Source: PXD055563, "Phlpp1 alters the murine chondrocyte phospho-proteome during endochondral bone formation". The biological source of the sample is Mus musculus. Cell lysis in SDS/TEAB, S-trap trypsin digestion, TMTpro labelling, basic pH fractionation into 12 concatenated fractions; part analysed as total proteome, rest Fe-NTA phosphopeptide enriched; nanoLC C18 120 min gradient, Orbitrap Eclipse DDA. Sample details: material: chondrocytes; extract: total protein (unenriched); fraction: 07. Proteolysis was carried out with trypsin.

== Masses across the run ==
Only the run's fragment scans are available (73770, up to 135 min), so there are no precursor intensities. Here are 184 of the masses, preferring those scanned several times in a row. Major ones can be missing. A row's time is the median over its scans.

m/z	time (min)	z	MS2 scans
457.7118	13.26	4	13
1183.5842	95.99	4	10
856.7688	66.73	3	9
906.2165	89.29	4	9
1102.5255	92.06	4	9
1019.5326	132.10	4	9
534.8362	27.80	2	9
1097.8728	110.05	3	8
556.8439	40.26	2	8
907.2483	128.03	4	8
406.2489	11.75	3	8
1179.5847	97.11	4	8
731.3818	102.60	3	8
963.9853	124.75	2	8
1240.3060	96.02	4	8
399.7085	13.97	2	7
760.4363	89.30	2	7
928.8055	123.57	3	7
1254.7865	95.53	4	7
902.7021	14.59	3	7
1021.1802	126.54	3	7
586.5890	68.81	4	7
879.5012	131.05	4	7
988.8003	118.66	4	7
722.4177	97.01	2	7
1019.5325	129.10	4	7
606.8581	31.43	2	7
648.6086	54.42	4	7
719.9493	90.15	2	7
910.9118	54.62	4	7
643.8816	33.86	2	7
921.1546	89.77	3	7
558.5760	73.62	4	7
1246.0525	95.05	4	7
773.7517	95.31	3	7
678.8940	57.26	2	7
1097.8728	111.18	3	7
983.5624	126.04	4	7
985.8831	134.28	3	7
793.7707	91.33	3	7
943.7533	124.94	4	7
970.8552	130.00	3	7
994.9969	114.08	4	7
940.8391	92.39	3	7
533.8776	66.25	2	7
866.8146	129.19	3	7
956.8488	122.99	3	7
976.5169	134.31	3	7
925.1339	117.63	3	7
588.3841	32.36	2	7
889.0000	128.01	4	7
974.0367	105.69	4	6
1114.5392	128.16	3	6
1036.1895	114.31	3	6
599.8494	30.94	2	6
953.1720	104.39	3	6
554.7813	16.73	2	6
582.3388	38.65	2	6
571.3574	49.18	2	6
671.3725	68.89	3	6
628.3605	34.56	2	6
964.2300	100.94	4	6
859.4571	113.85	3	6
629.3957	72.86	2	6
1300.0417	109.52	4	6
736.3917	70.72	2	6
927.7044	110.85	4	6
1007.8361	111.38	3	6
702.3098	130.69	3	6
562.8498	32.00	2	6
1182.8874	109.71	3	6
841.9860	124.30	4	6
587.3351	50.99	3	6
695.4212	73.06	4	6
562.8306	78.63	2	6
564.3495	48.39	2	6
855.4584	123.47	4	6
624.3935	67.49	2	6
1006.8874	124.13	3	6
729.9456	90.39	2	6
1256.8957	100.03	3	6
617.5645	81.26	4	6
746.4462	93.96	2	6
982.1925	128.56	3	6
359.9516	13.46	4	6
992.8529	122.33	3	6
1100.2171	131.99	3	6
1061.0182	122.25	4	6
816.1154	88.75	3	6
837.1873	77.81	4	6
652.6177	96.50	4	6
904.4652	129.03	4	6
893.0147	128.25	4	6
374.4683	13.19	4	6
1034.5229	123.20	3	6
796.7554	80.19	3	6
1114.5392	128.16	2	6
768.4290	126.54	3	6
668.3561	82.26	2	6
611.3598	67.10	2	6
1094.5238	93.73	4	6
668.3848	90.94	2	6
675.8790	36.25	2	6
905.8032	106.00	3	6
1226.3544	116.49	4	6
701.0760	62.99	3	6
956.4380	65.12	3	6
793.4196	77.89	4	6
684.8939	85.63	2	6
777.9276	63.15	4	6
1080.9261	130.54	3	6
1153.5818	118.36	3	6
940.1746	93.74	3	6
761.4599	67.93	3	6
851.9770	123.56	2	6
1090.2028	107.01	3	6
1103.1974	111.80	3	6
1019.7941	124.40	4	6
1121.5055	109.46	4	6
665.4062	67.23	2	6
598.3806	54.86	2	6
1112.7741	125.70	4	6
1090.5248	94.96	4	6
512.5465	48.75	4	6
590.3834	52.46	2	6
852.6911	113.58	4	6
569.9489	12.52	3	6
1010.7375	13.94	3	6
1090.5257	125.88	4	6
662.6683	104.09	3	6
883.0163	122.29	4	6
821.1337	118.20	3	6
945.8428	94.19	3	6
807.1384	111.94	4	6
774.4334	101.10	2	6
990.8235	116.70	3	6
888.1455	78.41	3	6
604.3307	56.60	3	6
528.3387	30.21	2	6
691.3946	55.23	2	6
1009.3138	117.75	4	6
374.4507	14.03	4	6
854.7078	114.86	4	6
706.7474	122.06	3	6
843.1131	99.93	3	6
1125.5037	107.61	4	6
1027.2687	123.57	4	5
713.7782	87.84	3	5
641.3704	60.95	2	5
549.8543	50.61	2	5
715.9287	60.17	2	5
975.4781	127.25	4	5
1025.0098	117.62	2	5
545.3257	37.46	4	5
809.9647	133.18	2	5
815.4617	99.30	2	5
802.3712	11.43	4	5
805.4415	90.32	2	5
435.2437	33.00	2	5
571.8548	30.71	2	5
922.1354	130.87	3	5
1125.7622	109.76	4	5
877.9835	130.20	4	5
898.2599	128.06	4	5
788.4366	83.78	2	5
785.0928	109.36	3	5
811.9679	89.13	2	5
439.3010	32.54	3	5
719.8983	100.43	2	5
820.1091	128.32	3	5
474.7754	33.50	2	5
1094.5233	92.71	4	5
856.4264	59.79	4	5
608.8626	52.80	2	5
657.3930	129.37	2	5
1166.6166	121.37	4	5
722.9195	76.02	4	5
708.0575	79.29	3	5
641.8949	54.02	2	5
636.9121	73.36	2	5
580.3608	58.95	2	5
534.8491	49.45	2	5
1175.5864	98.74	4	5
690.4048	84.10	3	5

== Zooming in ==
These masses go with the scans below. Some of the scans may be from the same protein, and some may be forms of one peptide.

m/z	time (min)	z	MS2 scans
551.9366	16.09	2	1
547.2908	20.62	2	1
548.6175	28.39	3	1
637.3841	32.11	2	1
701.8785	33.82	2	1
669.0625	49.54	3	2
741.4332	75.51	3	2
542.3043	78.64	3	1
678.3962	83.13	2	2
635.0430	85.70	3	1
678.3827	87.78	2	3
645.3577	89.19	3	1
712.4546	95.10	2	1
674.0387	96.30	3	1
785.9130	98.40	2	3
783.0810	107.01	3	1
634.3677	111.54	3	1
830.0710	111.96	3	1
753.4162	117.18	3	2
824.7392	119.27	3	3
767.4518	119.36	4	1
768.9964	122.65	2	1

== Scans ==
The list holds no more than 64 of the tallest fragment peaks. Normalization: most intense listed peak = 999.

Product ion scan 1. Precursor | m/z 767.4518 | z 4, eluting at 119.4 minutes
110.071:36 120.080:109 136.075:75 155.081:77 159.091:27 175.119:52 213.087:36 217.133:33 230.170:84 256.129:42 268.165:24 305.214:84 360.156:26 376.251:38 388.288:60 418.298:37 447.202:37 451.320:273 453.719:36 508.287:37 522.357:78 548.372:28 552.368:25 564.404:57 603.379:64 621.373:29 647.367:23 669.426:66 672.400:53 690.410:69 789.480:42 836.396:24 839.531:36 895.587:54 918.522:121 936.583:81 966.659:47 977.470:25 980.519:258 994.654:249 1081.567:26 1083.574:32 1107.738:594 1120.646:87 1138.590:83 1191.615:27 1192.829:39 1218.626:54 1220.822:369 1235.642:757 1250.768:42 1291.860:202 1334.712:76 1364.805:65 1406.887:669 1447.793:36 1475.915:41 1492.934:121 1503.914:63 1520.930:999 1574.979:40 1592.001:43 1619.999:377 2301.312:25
Identified fragments: {"120.080": "immonium F", "136.075": "immonium Y", "155.081": "PG internal", "175.119": "y1", "213.087": "PD internal", "256.129": "PGT internal", "305.214": "whole tag", "360.156": "PDF internal", "508.287": "y4", "621.373": "y5", "895.587": "b3", "966.659": "a4", "980.519": "y8", "994.654": "b4", "1081.567": "y9", "1107.738": "b5", "1138.590": "y10", "1192.829": "a6", "1218.626": "y11-NH3", "1220.822": "b6", "1235.642": "y11", "1291.860": "b7", "1334.712": "y12", "1406.887": "b8", "1447.793": "y13", "1492.934": "a9", "1503.914": "b9-NH3", "1520.930": "b9", "1592.001": "a10", "1619.999": "b10"}
Candidates, best first:
1) (+304.21)-K(+304.21)GTVLLADNVIVPGTPDFLAYVR 99%

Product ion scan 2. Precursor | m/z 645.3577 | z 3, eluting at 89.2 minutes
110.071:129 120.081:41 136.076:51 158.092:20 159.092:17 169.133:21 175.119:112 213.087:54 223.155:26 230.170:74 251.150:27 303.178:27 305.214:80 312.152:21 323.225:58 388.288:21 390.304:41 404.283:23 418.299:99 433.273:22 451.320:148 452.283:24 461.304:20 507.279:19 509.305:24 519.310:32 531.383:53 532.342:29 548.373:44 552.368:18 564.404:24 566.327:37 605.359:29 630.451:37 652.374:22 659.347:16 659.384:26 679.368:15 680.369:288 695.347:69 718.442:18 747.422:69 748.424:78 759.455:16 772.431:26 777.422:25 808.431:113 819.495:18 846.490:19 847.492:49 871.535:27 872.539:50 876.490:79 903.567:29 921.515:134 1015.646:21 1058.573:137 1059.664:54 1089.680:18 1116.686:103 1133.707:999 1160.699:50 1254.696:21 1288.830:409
Identified fragments: {"110.071": "immonium H", "120.081": "immonium F", "136.076": "immonium Y", "158.092": "y1-NH3", "175.119": "y1", "305.214": "whole tag", "452.283": "b1", "507.279": "b7++", "509.305": "b2", "566.327": "b3", "652.374": "a4", "680.369": "b4", "695.347": "y6", "777.422": "b5", "808.431": "y7", "876.490": "b6", "921.515": "y8", "1058.573": "y9", "1254.696": "y11"}
Candidates, best first:
1) (+304.21)-FGGNPVHLISNVYGR 99%
Probable co-eluting peptide: (+304.21)-ILVGTNLVR/2 at m/z 644.92, with b2 531.383, b3 630.451, y6 659.384, y8 871.535, b7 1015.646

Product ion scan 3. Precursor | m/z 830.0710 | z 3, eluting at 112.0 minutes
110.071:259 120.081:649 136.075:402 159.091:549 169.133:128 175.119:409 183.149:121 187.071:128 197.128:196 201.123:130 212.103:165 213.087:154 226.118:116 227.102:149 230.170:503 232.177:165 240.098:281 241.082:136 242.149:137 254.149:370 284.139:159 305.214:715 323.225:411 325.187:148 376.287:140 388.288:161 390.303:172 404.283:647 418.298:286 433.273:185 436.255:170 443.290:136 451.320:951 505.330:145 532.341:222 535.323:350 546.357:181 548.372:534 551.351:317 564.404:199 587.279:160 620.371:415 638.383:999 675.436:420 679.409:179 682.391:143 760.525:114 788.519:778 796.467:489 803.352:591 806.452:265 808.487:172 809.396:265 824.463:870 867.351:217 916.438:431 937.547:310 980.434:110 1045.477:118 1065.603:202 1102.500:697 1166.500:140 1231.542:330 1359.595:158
Identified fragments: {"120.081": "immonium F", "159.091": "immonium W", "175.119": "y1", "305.214": "whole tag", "376.287": "a1", "404.283": "b1", "551.351": "b2", "587.279": "y5-CH4SO", "620.371": "b3-H2O", "638.383": "b3", "796.467": "a4", "803.352": "y7-CH4SO", "806.452": "b4-H2O", "824.463": "b4", "867.351": "y7", "916.438": "y8-CH4SO", "937.547": "b5", "980.434": "y8", "1045.477": "y9-CH4SO", "1065.603": "b6", "1102.500": "y10-CH4SO", "1166.500": "y10", "1231.542": "y11-CH4SO", "1359.595": "y12-CH4SO"}
Candidates, best first:
1) (+304.21)-VFSWLQQEGELSEEEM(+15.99)AR 99%

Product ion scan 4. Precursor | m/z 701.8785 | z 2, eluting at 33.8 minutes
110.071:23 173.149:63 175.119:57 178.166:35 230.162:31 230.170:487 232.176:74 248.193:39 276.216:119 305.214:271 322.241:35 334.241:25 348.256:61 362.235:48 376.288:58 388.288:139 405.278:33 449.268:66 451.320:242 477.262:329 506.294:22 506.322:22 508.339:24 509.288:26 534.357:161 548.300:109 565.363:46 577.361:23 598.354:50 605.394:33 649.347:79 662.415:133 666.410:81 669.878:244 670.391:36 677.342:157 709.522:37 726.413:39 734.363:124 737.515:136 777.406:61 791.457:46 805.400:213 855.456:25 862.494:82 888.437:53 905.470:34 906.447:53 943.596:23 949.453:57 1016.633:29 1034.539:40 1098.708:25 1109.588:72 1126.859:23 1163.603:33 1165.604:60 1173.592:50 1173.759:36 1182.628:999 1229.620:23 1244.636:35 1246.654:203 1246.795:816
Identified fragments: {"305.214": "whole tag", "334.241": "a1", "362.235": "b1", "449.268": "a2", "451.320": "y1", "477.262": "b2", "534.357": "y2-CH4SO", "548.300": "b3", "598.354": "y2", "605.394": "y3-CH4SO", "649.347": "a4", "662.415": "y4-CH4SO", "669.878": "precursor-CH4SO++", "677.342": "b4", "726.413": "y4", "734.363": "b5", "777.406": "a6", "791.457": "y5-CH4SO", "805.400": "b6", "855.456": "y5", "862.494": "y6-CH4SO", "888.437": "b7-CH4SO"}
Candidates, best first:
1) (+304.21)-GDAEGAM(+15.99)K(+304.21) 99%

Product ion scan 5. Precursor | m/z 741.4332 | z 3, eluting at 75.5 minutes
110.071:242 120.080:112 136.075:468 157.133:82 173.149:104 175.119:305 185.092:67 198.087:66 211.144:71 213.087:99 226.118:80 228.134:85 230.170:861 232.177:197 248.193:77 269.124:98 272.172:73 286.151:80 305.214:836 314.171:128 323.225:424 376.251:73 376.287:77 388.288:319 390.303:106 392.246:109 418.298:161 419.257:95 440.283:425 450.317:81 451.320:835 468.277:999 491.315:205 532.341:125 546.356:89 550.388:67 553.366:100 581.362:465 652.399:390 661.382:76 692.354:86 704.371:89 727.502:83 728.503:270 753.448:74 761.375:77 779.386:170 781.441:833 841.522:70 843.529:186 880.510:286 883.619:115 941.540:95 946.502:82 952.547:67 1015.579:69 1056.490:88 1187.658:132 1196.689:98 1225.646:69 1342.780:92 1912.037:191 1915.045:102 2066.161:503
Identified fragments: {"136.075": "immonium Y", "305.214": "whole tag", "314.171": "LAE internal", "440.283": "a1", "451.320": "y1", "468.277": "b1", "491.315": "y3-NH3++", "553.366": "a2", "581.362": "b2", "652.399": "b3", "753.448": "a4", "781.441": "b4", "880.510": "b5", "883.619": "y2", "1342.780": "y7"}
Candidates, best first:
1) (+304.21)-YLAEVATGDDK(+304.21)K(+304.21) 99%

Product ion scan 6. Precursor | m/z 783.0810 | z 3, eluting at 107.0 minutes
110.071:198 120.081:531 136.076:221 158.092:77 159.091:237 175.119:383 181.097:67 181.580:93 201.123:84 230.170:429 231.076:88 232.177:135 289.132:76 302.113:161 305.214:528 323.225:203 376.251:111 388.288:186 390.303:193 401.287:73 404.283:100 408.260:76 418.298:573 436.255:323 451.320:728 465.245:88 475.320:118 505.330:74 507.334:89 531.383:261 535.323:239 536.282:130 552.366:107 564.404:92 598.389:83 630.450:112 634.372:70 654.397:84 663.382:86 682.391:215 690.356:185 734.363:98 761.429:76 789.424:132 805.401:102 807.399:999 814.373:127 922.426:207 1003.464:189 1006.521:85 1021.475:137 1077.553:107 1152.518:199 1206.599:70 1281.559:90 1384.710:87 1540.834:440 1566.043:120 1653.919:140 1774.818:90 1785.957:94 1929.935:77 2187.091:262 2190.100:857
Identified fragments: {"158.092": "y1-NH3", "159.091": "immonium W", "175.119": "y1", "289.132": "y2-NH3", "305.214": "whole tag", "390.303": "a1", "418.298": "b1", "505.330": "b2", "634.372": "b3", "807.399": "y6", "922.426": "y7", "1152.518": "y9", "1281.559": "y10", "1540.834": "b8", "1653.919": "b9", "1929.935": "y13"}
Candidates, best first:
1) (+304.21)-LSEK(+304.21)ETEDLMAWMR 99%
Probable co-eluting peptide: (+304.21)-C(+57.02)APGVVGPTEADIDFDIIR/3 at m/z 783.74, with y3 401.287, b2 536.282, y5 663.382, b4 690.356, b5 789.424, y8 1006.521, y9 1077.553, y10 1206.599

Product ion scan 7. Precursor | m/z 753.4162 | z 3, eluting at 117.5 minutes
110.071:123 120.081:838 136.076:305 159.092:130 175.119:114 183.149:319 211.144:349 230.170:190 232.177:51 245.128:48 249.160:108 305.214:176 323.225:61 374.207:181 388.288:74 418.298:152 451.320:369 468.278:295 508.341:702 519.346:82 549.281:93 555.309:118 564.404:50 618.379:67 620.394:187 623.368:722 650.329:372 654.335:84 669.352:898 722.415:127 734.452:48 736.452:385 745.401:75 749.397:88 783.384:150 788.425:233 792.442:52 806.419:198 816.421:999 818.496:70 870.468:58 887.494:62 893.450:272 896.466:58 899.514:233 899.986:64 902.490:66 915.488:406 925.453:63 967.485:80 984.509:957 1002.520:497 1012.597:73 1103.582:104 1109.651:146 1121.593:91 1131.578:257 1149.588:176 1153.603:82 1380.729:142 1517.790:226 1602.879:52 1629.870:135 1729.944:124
Identified fragments: {"120.081": "immonium F", "136.076": "immonium Y", "183.149": "PL-CO internal", "211.144": "PL internal", "245.128": "FP internal", "305.214": "whole tag", "374.207": "PLY internal", "451.320": "y1", "468.278": "b1", "508.341": "y2", "555.309": "b2", "623.368": "y3", "669.352": "b3", "736.452": "y4", "788.425": "a4", "816.421": "b4", "887.494": "a5", "899.514": "y5", "915.488": "b5", "984.509": "b6-H2O", "1002.520": "b6", "1012.597": "y6", "1109.651": "y7", "1121.593": "a7", "1131.578": "b7-H2O", "1149.588": "b7"}
Candidates, best first:
1) (+304.21)-YSNFVSFPLYLN(+0.98)GK(+304.21) 99%

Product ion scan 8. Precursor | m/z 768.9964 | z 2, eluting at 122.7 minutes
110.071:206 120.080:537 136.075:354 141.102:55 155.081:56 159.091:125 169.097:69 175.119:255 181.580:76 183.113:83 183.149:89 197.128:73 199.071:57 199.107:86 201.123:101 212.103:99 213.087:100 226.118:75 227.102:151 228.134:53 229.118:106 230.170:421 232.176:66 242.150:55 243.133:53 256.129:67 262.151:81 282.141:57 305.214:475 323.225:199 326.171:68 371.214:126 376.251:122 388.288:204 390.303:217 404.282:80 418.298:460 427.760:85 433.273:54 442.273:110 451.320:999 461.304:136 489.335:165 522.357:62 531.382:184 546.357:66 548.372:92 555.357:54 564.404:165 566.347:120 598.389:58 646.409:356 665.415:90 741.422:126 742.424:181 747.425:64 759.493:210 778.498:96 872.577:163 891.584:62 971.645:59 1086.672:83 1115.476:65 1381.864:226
Identified fragments: {"305.214": "whole tag", "390.303": "a1", "418.298": "b1", "451.320": "y1", "531.382": "b2", "566.347": "y2", "646.409": "b3", "665.415": "y3", "759.493": "b4", "778.498": "y4", "872.577": "b5", "891.584": "y5", "971.645": "b6", "1086.672": "b7"}
Candidates, best first:
1) (+304.21)-LLDLLVDK(+304.21) 99%

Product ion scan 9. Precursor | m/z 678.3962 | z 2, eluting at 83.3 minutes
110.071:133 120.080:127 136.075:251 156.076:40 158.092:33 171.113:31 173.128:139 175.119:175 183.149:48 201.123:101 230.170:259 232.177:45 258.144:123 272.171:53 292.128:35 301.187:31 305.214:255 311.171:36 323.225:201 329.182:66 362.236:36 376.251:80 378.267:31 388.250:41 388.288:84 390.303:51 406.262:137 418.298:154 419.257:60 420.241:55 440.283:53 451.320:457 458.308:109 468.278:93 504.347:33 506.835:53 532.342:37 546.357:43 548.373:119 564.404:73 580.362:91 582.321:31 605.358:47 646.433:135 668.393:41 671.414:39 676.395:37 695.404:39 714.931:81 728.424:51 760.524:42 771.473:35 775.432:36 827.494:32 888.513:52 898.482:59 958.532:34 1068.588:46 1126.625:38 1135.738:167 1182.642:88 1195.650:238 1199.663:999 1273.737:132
Identified fragments: {"136.075": "immonium Y", "158.092": "y1-NH3", "175.119": "y1", "305.214": "whole tag", "440.283": "a1", "458.308": "y4", "468.278": "b1", "668.393": "b3", "775.432": "y7", "888.513": "y8", "898.482": "b5", "1068.588": "b7"}
Candidates, best first:
1) (+304.21)-YISTELGIR 90%

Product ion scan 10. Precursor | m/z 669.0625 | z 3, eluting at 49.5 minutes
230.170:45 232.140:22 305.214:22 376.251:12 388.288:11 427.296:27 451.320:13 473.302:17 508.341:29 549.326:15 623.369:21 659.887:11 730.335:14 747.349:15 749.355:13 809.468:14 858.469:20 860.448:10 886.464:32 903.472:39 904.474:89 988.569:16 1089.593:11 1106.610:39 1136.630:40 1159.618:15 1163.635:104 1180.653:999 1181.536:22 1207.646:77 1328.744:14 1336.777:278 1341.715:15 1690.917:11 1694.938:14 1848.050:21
Identified fragments: {"305.214": "whole tag", "451.320": "y1", "508.341": "y2", "549.326": "b5++", "623.369": "y3", "809.468": "y5"}
Candidates, best first:
1) (+304.21)-K(+304.21)GESSVSVDGK(+304.21) 90%

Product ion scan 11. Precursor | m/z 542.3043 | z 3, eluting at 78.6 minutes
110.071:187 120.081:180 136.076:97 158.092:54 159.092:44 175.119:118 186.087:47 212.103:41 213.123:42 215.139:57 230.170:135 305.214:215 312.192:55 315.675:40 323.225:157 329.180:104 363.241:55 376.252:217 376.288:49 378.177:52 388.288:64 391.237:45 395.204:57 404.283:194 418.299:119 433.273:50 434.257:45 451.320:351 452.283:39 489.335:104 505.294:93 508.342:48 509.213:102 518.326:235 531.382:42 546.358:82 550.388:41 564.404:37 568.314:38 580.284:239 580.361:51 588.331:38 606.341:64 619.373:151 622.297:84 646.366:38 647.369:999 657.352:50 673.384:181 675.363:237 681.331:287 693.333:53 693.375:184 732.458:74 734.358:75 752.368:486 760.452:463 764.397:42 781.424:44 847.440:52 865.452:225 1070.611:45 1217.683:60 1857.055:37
Identified fragments: {"136.076": "immonium Y", "158.092": "y1-NH3", "175.119": "y1", "186.087": "GQ internal", "305.214": "whole tag", "376.288": "a1", "378.177": "y3-NH3", "395.204": "y3", "404.283": "b1", "518.326": "b2", "580.284": "y5", "619.373": "a3", "647.369": "b3", "681.331": "y6", "732.458": "a4", "734.358": "y7-H2O", "752.368": "y7", "760.452": "b4", "847.440": "y8-H2O", "865.452": "y8"}
Candidates, best first:
1) (+304.21)-VNELIATGQYGR 99%

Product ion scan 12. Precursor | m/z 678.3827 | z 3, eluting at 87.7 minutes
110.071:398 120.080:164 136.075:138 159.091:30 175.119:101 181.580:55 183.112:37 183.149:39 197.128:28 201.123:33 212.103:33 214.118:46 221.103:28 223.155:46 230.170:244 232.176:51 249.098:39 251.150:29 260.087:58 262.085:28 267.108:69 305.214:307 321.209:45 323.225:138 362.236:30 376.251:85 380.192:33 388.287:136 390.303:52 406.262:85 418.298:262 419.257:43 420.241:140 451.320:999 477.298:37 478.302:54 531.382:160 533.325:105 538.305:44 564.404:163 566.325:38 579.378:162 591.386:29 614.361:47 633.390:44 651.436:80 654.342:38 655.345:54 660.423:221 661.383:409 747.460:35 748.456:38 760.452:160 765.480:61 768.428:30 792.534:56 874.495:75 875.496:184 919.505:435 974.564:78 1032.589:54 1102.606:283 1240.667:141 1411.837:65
Identified fragments: {"260.087": "SGD internal", "305.214": "whole tag", "390.303": "a1", "418.298": "b1", "451.320": "y1", "531.382": "b2", "564.404": "y2", "651.436": "y3", "660.423": "b3", "747.460": "b4", "748.456": "y4-NH3", "765.480": "y4", "919.505": "b6", "1032.589": "b7"}
Candidates, best first:
1) (+304.21)-LLESGDLSM(+15.99)NSIK(+304.21) at M+2 99%

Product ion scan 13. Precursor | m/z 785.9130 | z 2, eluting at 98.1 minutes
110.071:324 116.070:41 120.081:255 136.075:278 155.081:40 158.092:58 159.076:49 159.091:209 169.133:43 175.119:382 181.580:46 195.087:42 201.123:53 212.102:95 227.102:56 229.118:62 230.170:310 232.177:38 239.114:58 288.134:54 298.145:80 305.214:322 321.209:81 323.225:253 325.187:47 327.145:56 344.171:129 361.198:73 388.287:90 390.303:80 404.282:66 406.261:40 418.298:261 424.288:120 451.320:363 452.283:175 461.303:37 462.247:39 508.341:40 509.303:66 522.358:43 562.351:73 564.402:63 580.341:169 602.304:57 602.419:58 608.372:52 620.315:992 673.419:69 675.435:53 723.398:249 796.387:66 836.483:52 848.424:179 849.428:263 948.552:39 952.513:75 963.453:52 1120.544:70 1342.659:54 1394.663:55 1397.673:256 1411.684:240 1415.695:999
Identified fragments: {"120.081": "immonium F", "158.092": "y1-NH3", "159.091": "immonium W", "175.119": "y1", "305.214": "whole tag", "344.171": "y2-NH3", "361.198": "y2", "424.288": "a1", "452.283": "b1", "462.247": "y3", "509.303": "b2", "602.304": "y5-H2O", "608.372": "b3", "620.315": "y5", "723.398": "b4", "836.483": "b5", "848.424": "y7", "963.453": "y8"}
Candidates, best first:
1) (+304.21)-FGVDLDASTWR 99%

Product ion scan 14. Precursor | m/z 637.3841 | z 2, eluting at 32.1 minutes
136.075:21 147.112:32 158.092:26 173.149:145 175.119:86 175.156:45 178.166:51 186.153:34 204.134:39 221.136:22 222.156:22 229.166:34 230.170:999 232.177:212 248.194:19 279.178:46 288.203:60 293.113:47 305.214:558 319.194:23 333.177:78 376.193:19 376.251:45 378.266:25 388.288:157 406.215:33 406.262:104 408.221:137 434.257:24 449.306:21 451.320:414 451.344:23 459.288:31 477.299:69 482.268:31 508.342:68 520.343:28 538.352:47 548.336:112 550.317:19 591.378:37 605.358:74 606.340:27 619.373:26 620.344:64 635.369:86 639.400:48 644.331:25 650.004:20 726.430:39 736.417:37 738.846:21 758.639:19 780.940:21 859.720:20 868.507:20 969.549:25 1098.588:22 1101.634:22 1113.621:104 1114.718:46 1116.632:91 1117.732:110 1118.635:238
Identified fragments: {"305.214": "whole tag", "378.266": "a1", "406.262": "b1", "449.306": "a2", "451.320": "y1", "459.288": "b2-H2O", "477.299": "b2", "520.343": "a3", "538.352": "y2", "548.336": "b3", "635.369": "b4", "639.400": "y3", "726.430": "y4", "736.417": "b5", "868.507": "y6"}
Candidates, best first:
1) (+304.21)-TAASTSK(+304.21) 99%

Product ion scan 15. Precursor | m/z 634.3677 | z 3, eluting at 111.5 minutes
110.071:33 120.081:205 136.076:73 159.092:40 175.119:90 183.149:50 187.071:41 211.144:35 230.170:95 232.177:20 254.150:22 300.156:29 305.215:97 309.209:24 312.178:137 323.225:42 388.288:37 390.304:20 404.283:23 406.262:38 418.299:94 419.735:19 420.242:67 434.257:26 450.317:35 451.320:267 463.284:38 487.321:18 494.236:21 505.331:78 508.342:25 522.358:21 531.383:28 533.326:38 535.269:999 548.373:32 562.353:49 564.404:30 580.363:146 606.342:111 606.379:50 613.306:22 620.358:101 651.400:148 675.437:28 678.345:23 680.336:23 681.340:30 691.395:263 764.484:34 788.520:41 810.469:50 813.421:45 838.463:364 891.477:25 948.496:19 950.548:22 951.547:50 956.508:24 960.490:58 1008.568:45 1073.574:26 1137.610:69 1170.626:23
Identified fragments: {"120.081": "immonium F", "187.071": "DA internal", "300.156": "LGE internal", "305.215": "whole tag", "390.304": "a1", "418.299": "b1", "451.320": "y1", "487.321": "b2-H2O", "505.331": "b2", "562.353": "y2-H2O", "580.363": "y2", "620.358": "b3", "651.400": "y3", "691.395": "b4", "764.484": "y4", "810.469": "a5", "838.463": "b5", "950.548": "y6", "951.547": "b6", "1008.568": "b7", "1137.610": "b8"}
Candidates, best first:
1) (+304.21)-LSDAFLGELAEK(+304.21) 99%

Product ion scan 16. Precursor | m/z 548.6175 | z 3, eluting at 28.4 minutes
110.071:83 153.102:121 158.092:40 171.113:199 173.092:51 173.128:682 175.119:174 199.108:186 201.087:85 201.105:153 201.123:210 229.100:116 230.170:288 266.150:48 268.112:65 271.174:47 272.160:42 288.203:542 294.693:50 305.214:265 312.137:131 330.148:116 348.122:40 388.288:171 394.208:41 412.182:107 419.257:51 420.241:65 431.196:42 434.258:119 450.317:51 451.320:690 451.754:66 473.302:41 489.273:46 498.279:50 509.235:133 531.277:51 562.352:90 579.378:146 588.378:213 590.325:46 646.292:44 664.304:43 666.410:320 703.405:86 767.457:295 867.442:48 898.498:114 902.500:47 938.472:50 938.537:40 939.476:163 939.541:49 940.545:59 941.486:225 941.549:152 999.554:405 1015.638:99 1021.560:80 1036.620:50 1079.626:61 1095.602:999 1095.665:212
Identified fragments: {"110.071": "immonium H", "173.128": "a2", "201.123": "b2", "266.150": "PPA internal", "272.160": "b3", "294.693": "y2++", "305.214": "whole tag", "348.122": "AEM(+15.99) internal", "394.208": "PPAQ internal", "412.182": "PAQD internal", "451.320": "y1", "451.754": "y5++", "509.235": "PPAQD internal", "588.378": "y2", "646.292": "PPAQDH internal", "703.405": "y3", "902.500": "y5", "999.554": "y6"}
Candidates, best first:
1) TVAEM(+15.99)PPAQDHK(+304.21) 75%
2) TVAEMP(+15.99)PAQDHK(+304.21) 20%
Too few site-determining ions to place the modification firmly.

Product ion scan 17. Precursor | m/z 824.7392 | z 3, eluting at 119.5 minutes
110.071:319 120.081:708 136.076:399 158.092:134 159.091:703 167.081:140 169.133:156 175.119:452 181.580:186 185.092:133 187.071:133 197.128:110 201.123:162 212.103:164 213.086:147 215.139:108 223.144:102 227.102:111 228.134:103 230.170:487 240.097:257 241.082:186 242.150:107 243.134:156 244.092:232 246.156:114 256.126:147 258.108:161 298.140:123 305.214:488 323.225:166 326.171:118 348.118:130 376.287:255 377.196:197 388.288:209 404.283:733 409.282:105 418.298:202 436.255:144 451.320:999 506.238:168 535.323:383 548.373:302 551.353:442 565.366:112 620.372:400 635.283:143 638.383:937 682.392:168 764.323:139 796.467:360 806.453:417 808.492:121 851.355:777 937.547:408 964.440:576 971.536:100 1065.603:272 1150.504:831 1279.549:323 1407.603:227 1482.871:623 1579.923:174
Relative to scan 3, the neutral mass is about 16.00 Da lighter. The peaks in common include scan 3's b1, b2, b3, b5, b6 and y1. Shifted by that mass: scan 3's y7 to 851.355, y8 to 964.440, y10 to 1150.504.
Identified fragments: {"120.081": "immonium F", "158.092": "y1-NH3", "159.091": "immonium W", "175.119": "y1", "187.071": "EG internal", "201.123": "LS internal", "215.139": "EL-CO internal", "240.097": "QE-H2O internal", "242.150": "LQ internal", "243.134": "EL internal", "246.156": "y2", "258.108": "QE internal", "305.214": "whole tag", "376.287": "a1", "377.196": "y3", "404.283": "b1", "506.238": "y4", "551.353": "b2", "620.372": "b3-H2O", "635.283": "y5", "638.383": "b3", "764.323": "y6", "806.453": "b4-H2O", "851.355": "y7", "937.547": "b5", "964.440": "y8", "1065.603": "b6", "1150.504": "y10", "1279.549": "y11", "1407.603": "y12"}
Candidates, best first:
1) (+304.21)-VFSWLQQEGELSEEEMAR 99%

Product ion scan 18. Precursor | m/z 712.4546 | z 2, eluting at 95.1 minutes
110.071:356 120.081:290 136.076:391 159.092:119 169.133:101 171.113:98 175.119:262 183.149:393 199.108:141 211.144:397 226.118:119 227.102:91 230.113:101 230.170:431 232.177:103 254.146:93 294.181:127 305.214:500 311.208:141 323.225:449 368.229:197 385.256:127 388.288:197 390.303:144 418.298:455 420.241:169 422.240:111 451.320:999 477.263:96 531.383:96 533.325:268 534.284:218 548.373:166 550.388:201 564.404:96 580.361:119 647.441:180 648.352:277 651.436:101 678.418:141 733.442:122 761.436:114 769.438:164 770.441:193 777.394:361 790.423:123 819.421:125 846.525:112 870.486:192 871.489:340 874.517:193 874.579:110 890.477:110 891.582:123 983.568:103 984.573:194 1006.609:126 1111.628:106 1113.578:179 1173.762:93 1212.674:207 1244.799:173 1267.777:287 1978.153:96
Identified fragments: {"305.214": "whole tag", "390.303": "a1", "418.298": "b1", "451.320": "y1", "533.325": "b2", "550.388": "y2", "648.352": "b3", "733.442": "a4", "761.436": "b4", "846.525": "a5", "874.517": "b5", "891.582": "y5", "1006.609": "y6"}
Candidates, best first:
1) (+304.21)-LN(+0.98)DLLVK(+304.21) 90%
2) (+304.21)-IN(+0.98)DLLVK(+304.21) 10%
These differ only by I and L, which have the same mass.

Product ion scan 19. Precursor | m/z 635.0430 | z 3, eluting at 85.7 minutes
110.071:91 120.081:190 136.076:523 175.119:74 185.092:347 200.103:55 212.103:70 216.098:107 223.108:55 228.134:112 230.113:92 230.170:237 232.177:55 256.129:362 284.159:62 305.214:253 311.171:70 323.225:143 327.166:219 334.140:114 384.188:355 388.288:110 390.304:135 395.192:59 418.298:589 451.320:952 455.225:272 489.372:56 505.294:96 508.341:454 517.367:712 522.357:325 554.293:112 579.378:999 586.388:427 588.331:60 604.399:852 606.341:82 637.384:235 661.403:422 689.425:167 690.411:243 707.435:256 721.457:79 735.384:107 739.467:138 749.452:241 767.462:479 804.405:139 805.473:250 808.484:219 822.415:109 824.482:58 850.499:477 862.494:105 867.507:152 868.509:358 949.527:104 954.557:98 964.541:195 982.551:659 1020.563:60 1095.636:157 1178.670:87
Identified fragments: {"136.076": "immonium Y", "212.103": "TQ-H2O internal", "216.098": "TN internal", "228.134": "NL internal", "230.113": "TQ internal", "305.214": "whole tag", "390.304": "a1", "418.298": "b1", "451.320": "y1", "489.372": "a2", "517.367": "b2", "522.357": "y2", "579.378": "y3", "586.388": "b3-H2O", "604.399": "b3", "689.425": "y4-H2O", "690.411": "y4-NH3", "707.435": "y4", "739.467": "a4", "749.452": "b4-H2O", "767.462": "b4", "808.484": "y5", "850.499": "b5-H2O", "868.509": "b5", "954.557": "a6", "964.541": "b6-H2O", "982.551": "b6", "1095.636": "b7", "1178.670": "b8-H2O"}
Candidates, best first:
1) (+304.21)-LVSYTNLTQGAK(+304.21) 99%

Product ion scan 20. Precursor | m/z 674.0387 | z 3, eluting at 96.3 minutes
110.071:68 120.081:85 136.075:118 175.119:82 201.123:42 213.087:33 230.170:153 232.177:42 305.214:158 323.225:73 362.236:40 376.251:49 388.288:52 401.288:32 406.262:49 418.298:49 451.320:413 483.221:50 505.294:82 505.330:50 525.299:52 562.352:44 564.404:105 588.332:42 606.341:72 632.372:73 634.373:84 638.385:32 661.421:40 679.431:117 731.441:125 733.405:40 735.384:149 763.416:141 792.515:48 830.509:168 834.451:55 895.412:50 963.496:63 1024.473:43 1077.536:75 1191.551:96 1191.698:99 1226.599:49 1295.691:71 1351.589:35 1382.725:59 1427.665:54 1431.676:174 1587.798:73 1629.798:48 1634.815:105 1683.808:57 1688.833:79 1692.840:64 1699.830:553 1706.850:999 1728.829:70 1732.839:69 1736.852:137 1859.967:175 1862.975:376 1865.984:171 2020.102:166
Identified fragments: -
Candidates, best first: no reliable match

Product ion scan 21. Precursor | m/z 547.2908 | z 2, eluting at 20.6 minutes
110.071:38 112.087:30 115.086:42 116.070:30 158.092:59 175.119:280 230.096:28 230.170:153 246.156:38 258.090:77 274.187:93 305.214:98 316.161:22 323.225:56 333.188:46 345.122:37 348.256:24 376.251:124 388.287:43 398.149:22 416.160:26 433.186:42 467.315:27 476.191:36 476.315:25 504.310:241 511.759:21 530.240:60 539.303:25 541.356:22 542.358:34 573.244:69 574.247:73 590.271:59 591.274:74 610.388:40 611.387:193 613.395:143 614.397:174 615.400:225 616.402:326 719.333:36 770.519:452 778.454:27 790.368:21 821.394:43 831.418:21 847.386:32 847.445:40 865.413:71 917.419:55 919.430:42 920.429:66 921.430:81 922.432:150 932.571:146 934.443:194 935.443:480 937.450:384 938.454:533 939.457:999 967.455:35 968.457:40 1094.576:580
Identified fragments: {"112.087": "immonium R-NH3", "158.092": "y1-NH3", "175.119": "y1", "246.156": "y2", "305.214": "whole tag", "316.161": "y3-NH3", "333.188": "y3", "348.256": "a1", "376.251": "b1", "476.191": "y4-NH3", "476.315": "a2", "504.310": "b2", "573.244": "y5-NH3", "590.271": "y5"}
Candidates, best first:
1) (+304.21)-AQPC(+57.02)SAR 60%

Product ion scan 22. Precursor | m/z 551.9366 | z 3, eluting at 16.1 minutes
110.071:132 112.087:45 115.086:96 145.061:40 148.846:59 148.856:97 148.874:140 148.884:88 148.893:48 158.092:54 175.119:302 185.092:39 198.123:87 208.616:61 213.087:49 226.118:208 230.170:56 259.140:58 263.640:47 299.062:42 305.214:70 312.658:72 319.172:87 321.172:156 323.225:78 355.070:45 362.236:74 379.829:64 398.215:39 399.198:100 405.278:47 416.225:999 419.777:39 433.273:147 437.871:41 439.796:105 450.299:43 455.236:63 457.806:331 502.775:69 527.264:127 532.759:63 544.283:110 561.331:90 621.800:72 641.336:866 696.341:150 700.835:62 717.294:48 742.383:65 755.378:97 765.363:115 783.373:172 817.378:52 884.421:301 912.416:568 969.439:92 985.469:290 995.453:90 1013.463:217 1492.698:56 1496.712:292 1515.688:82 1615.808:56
Identified fragments: {"112.087": "immonium R-NH3", "145.061": "b2", "158.092": "y1-NH3", "175.119": "y1", "185.092": "PS internal", "198.123": "PQ-CO internal", "208.616": "y4++", "226.118": "PQ internal", "263.640": "y5-H2O++", "312.658": "y6-NH3++", "319.172": "y3", "321.172": "y6++", "398.215": "y4-H2O", "399.198": "y4-NH3", "416.225": "y4", "455.236": "b5", "544.283": "y5", "641.336": "y6", "696.341": "b8", "742.383": "y7", "755.378": "y15++", "765.363": "b9-H2O", "783.373": "b9", "884.421": "a10", "912.416": "b10", "985.469": "a11", "995.453": "b11-H2O", "1013.463": "b11"}
Candidates, best first:
1) SGGPRPSGSETPQPSGR 99%

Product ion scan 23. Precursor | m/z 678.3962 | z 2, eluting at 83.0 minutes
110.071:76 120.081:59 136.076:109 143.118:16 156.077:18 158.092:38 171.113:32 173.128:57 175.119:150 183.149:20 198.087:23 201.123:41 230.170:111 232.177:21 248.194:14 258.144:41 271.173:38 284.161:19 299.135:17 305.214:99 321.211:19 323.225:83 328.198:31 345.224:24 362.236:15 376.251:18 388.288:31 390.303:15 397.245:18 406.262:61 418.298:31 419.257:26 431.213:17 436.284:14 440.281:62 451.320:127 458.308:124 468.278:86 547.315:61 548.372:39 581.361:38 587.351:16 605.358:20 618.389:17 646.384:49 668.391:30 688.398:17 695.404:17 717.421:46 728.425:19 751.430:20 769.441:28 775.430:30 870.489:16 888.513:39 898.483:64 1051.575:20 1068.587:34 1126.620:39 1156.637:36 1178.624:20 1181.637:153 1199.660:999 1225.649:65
Same precursor as scan 9 and at about the same time. The peaks in common include scan 9's b1, b3, b5, b7, y1, y4, y7 and y8.
Identified fragments: {"136.076": "immonium Y", "158.092": "y1-NH3", "175.119": "y1", "271.173": "y2-NH3", "305.214": "whole tag", "328.198": "y3-NH3", "345.224": "y3", "431.213": "ISTE internal", "440.281": "a1", "458.308": "y4", "468.278": "b1", "581.361": "b2", "587.351": "y5", "668.391": "b3", "688.398": "y6", "751.430": "b4-H2O", "769.441": "b4", "775.430": "y7", "870.489": "a5", "888.513": "y8", "898.483": "b5", "1068.587": "b7"}
Candidates, best first:
1) (+304.21)-YISTELGIR 99%

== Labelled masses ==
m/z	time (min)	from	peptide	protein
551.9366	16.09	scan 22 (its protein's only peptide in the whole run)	SGGPRPSGSETPQPSGR	Itpkb (rests on one peptide)
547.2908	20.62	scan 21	(+304.21)-AQPC(+57.02)SAR (uncertain)	Chpf, if the peptide is right
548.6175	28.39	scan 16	TVAEM(+15.99)PPAQDHK(+304.21) (site uncertain)	Gart
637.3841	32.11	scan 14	(+304.21)-TAASTSK(+304.21)	Slc38a10
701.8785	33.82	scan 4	(+304.21)-GDAEGAM(+15.99)K(+304.21)	Slc38a10
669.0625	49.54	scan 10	(+304.21)-K(+304.21)GESSVSVDGK(+304.21)	Ap3d1
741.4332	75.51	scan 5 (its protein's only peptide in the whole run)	(+304.21)-YLAEVATGDDK(+304.21)K(+304.21)	Sfn (rests on one peptide)
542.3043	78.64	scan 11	(+304.21)-VNELIATGQYGR	Mrpl21
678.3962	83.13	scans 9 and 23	(+304.21)-YISTELGIR	Chpf
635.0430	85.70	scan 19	(+304.21)-LVSYTNLTQGAK(+304.21)	Slc12a4
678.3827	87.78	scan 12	(+304.21)-LLESGDLSM(+15.99)NSIK(+304.21) at M+2	Ap3d1
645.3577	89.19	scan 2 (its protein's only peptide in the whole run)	(+304.21)-FGGNPVHLISNVYGR	Tardbp (rests on one peptide)
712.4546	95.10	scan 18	(+304.21)-LN(+0.98)DLLVK(+304.21)	Trap1 (or a close relative)
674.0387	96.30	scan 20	unknown	-
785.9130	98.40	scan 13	(+304.21)-FGVDLDASTWR	Gart
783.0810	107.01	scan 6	(+304.21)-LSEK(+304.21)ETEDLMAWMR	Trap1
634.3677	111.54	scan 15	(+304.21)-LSDAFLGELAEK(+304.21)	Atad2b
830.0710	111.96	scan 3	(+304.21)-VFSWLQQEGELSEEEM(+15.99)AR	Gart
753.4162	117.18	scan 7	(+304.21)-YSNFVSFPLYLN(+0.98)GK(+304.21)	Trap1
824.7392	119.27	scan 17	(+304.21)-VFSWLQQEGELSEEEMAR	Gart
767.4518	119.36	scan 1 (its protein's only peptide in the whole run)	(+304.21)-K(+304.21)GTVLLADNVIVPGTPDFLAYVR	Comt (rests on one peptide)
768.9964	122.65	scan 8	(+304.21)-LLDLLVDK(+304.21)	Atad2b

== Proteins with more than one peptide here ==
- Scans 3, 13, 16 and 17: 3 peptides of Trifunctional purine biosynthetic protein adenosine-3 (Gart, Q64737). These scans cover residues 208-219, 698-708 and 712-729 of its 1010 residues.
- Scans 4 and 14: 2 peptides of Solute carrier family 38 member 10 (Slc38a10, Q5I012). These scans cover residues 2-8 and 415-422 of its 1090 residues.
- Scans 6, 7 and 18: 3 peptides of Heat shock protein 75 kDa, mitochondrial (Trap1, Q9CQN1). These scans cover residues 279-292, 576-589 and 695-701 of its 706 residues. 1 of the peptides could also come from a close relative.
- Scans 8 and 15: 2 peptides of ATPase family, AAA domain containing 2B (Atad2b, E9Q166). These scans cover residues 592-603 and 1406-1413 of its 1460 residues.
- Scans 10 and 12: 2 peptides of AP-3 complex subunit delta-1 (Ap3d1, O54774). These scans cover residues 1107-1119 and 1168-1178 of its 1199 residues.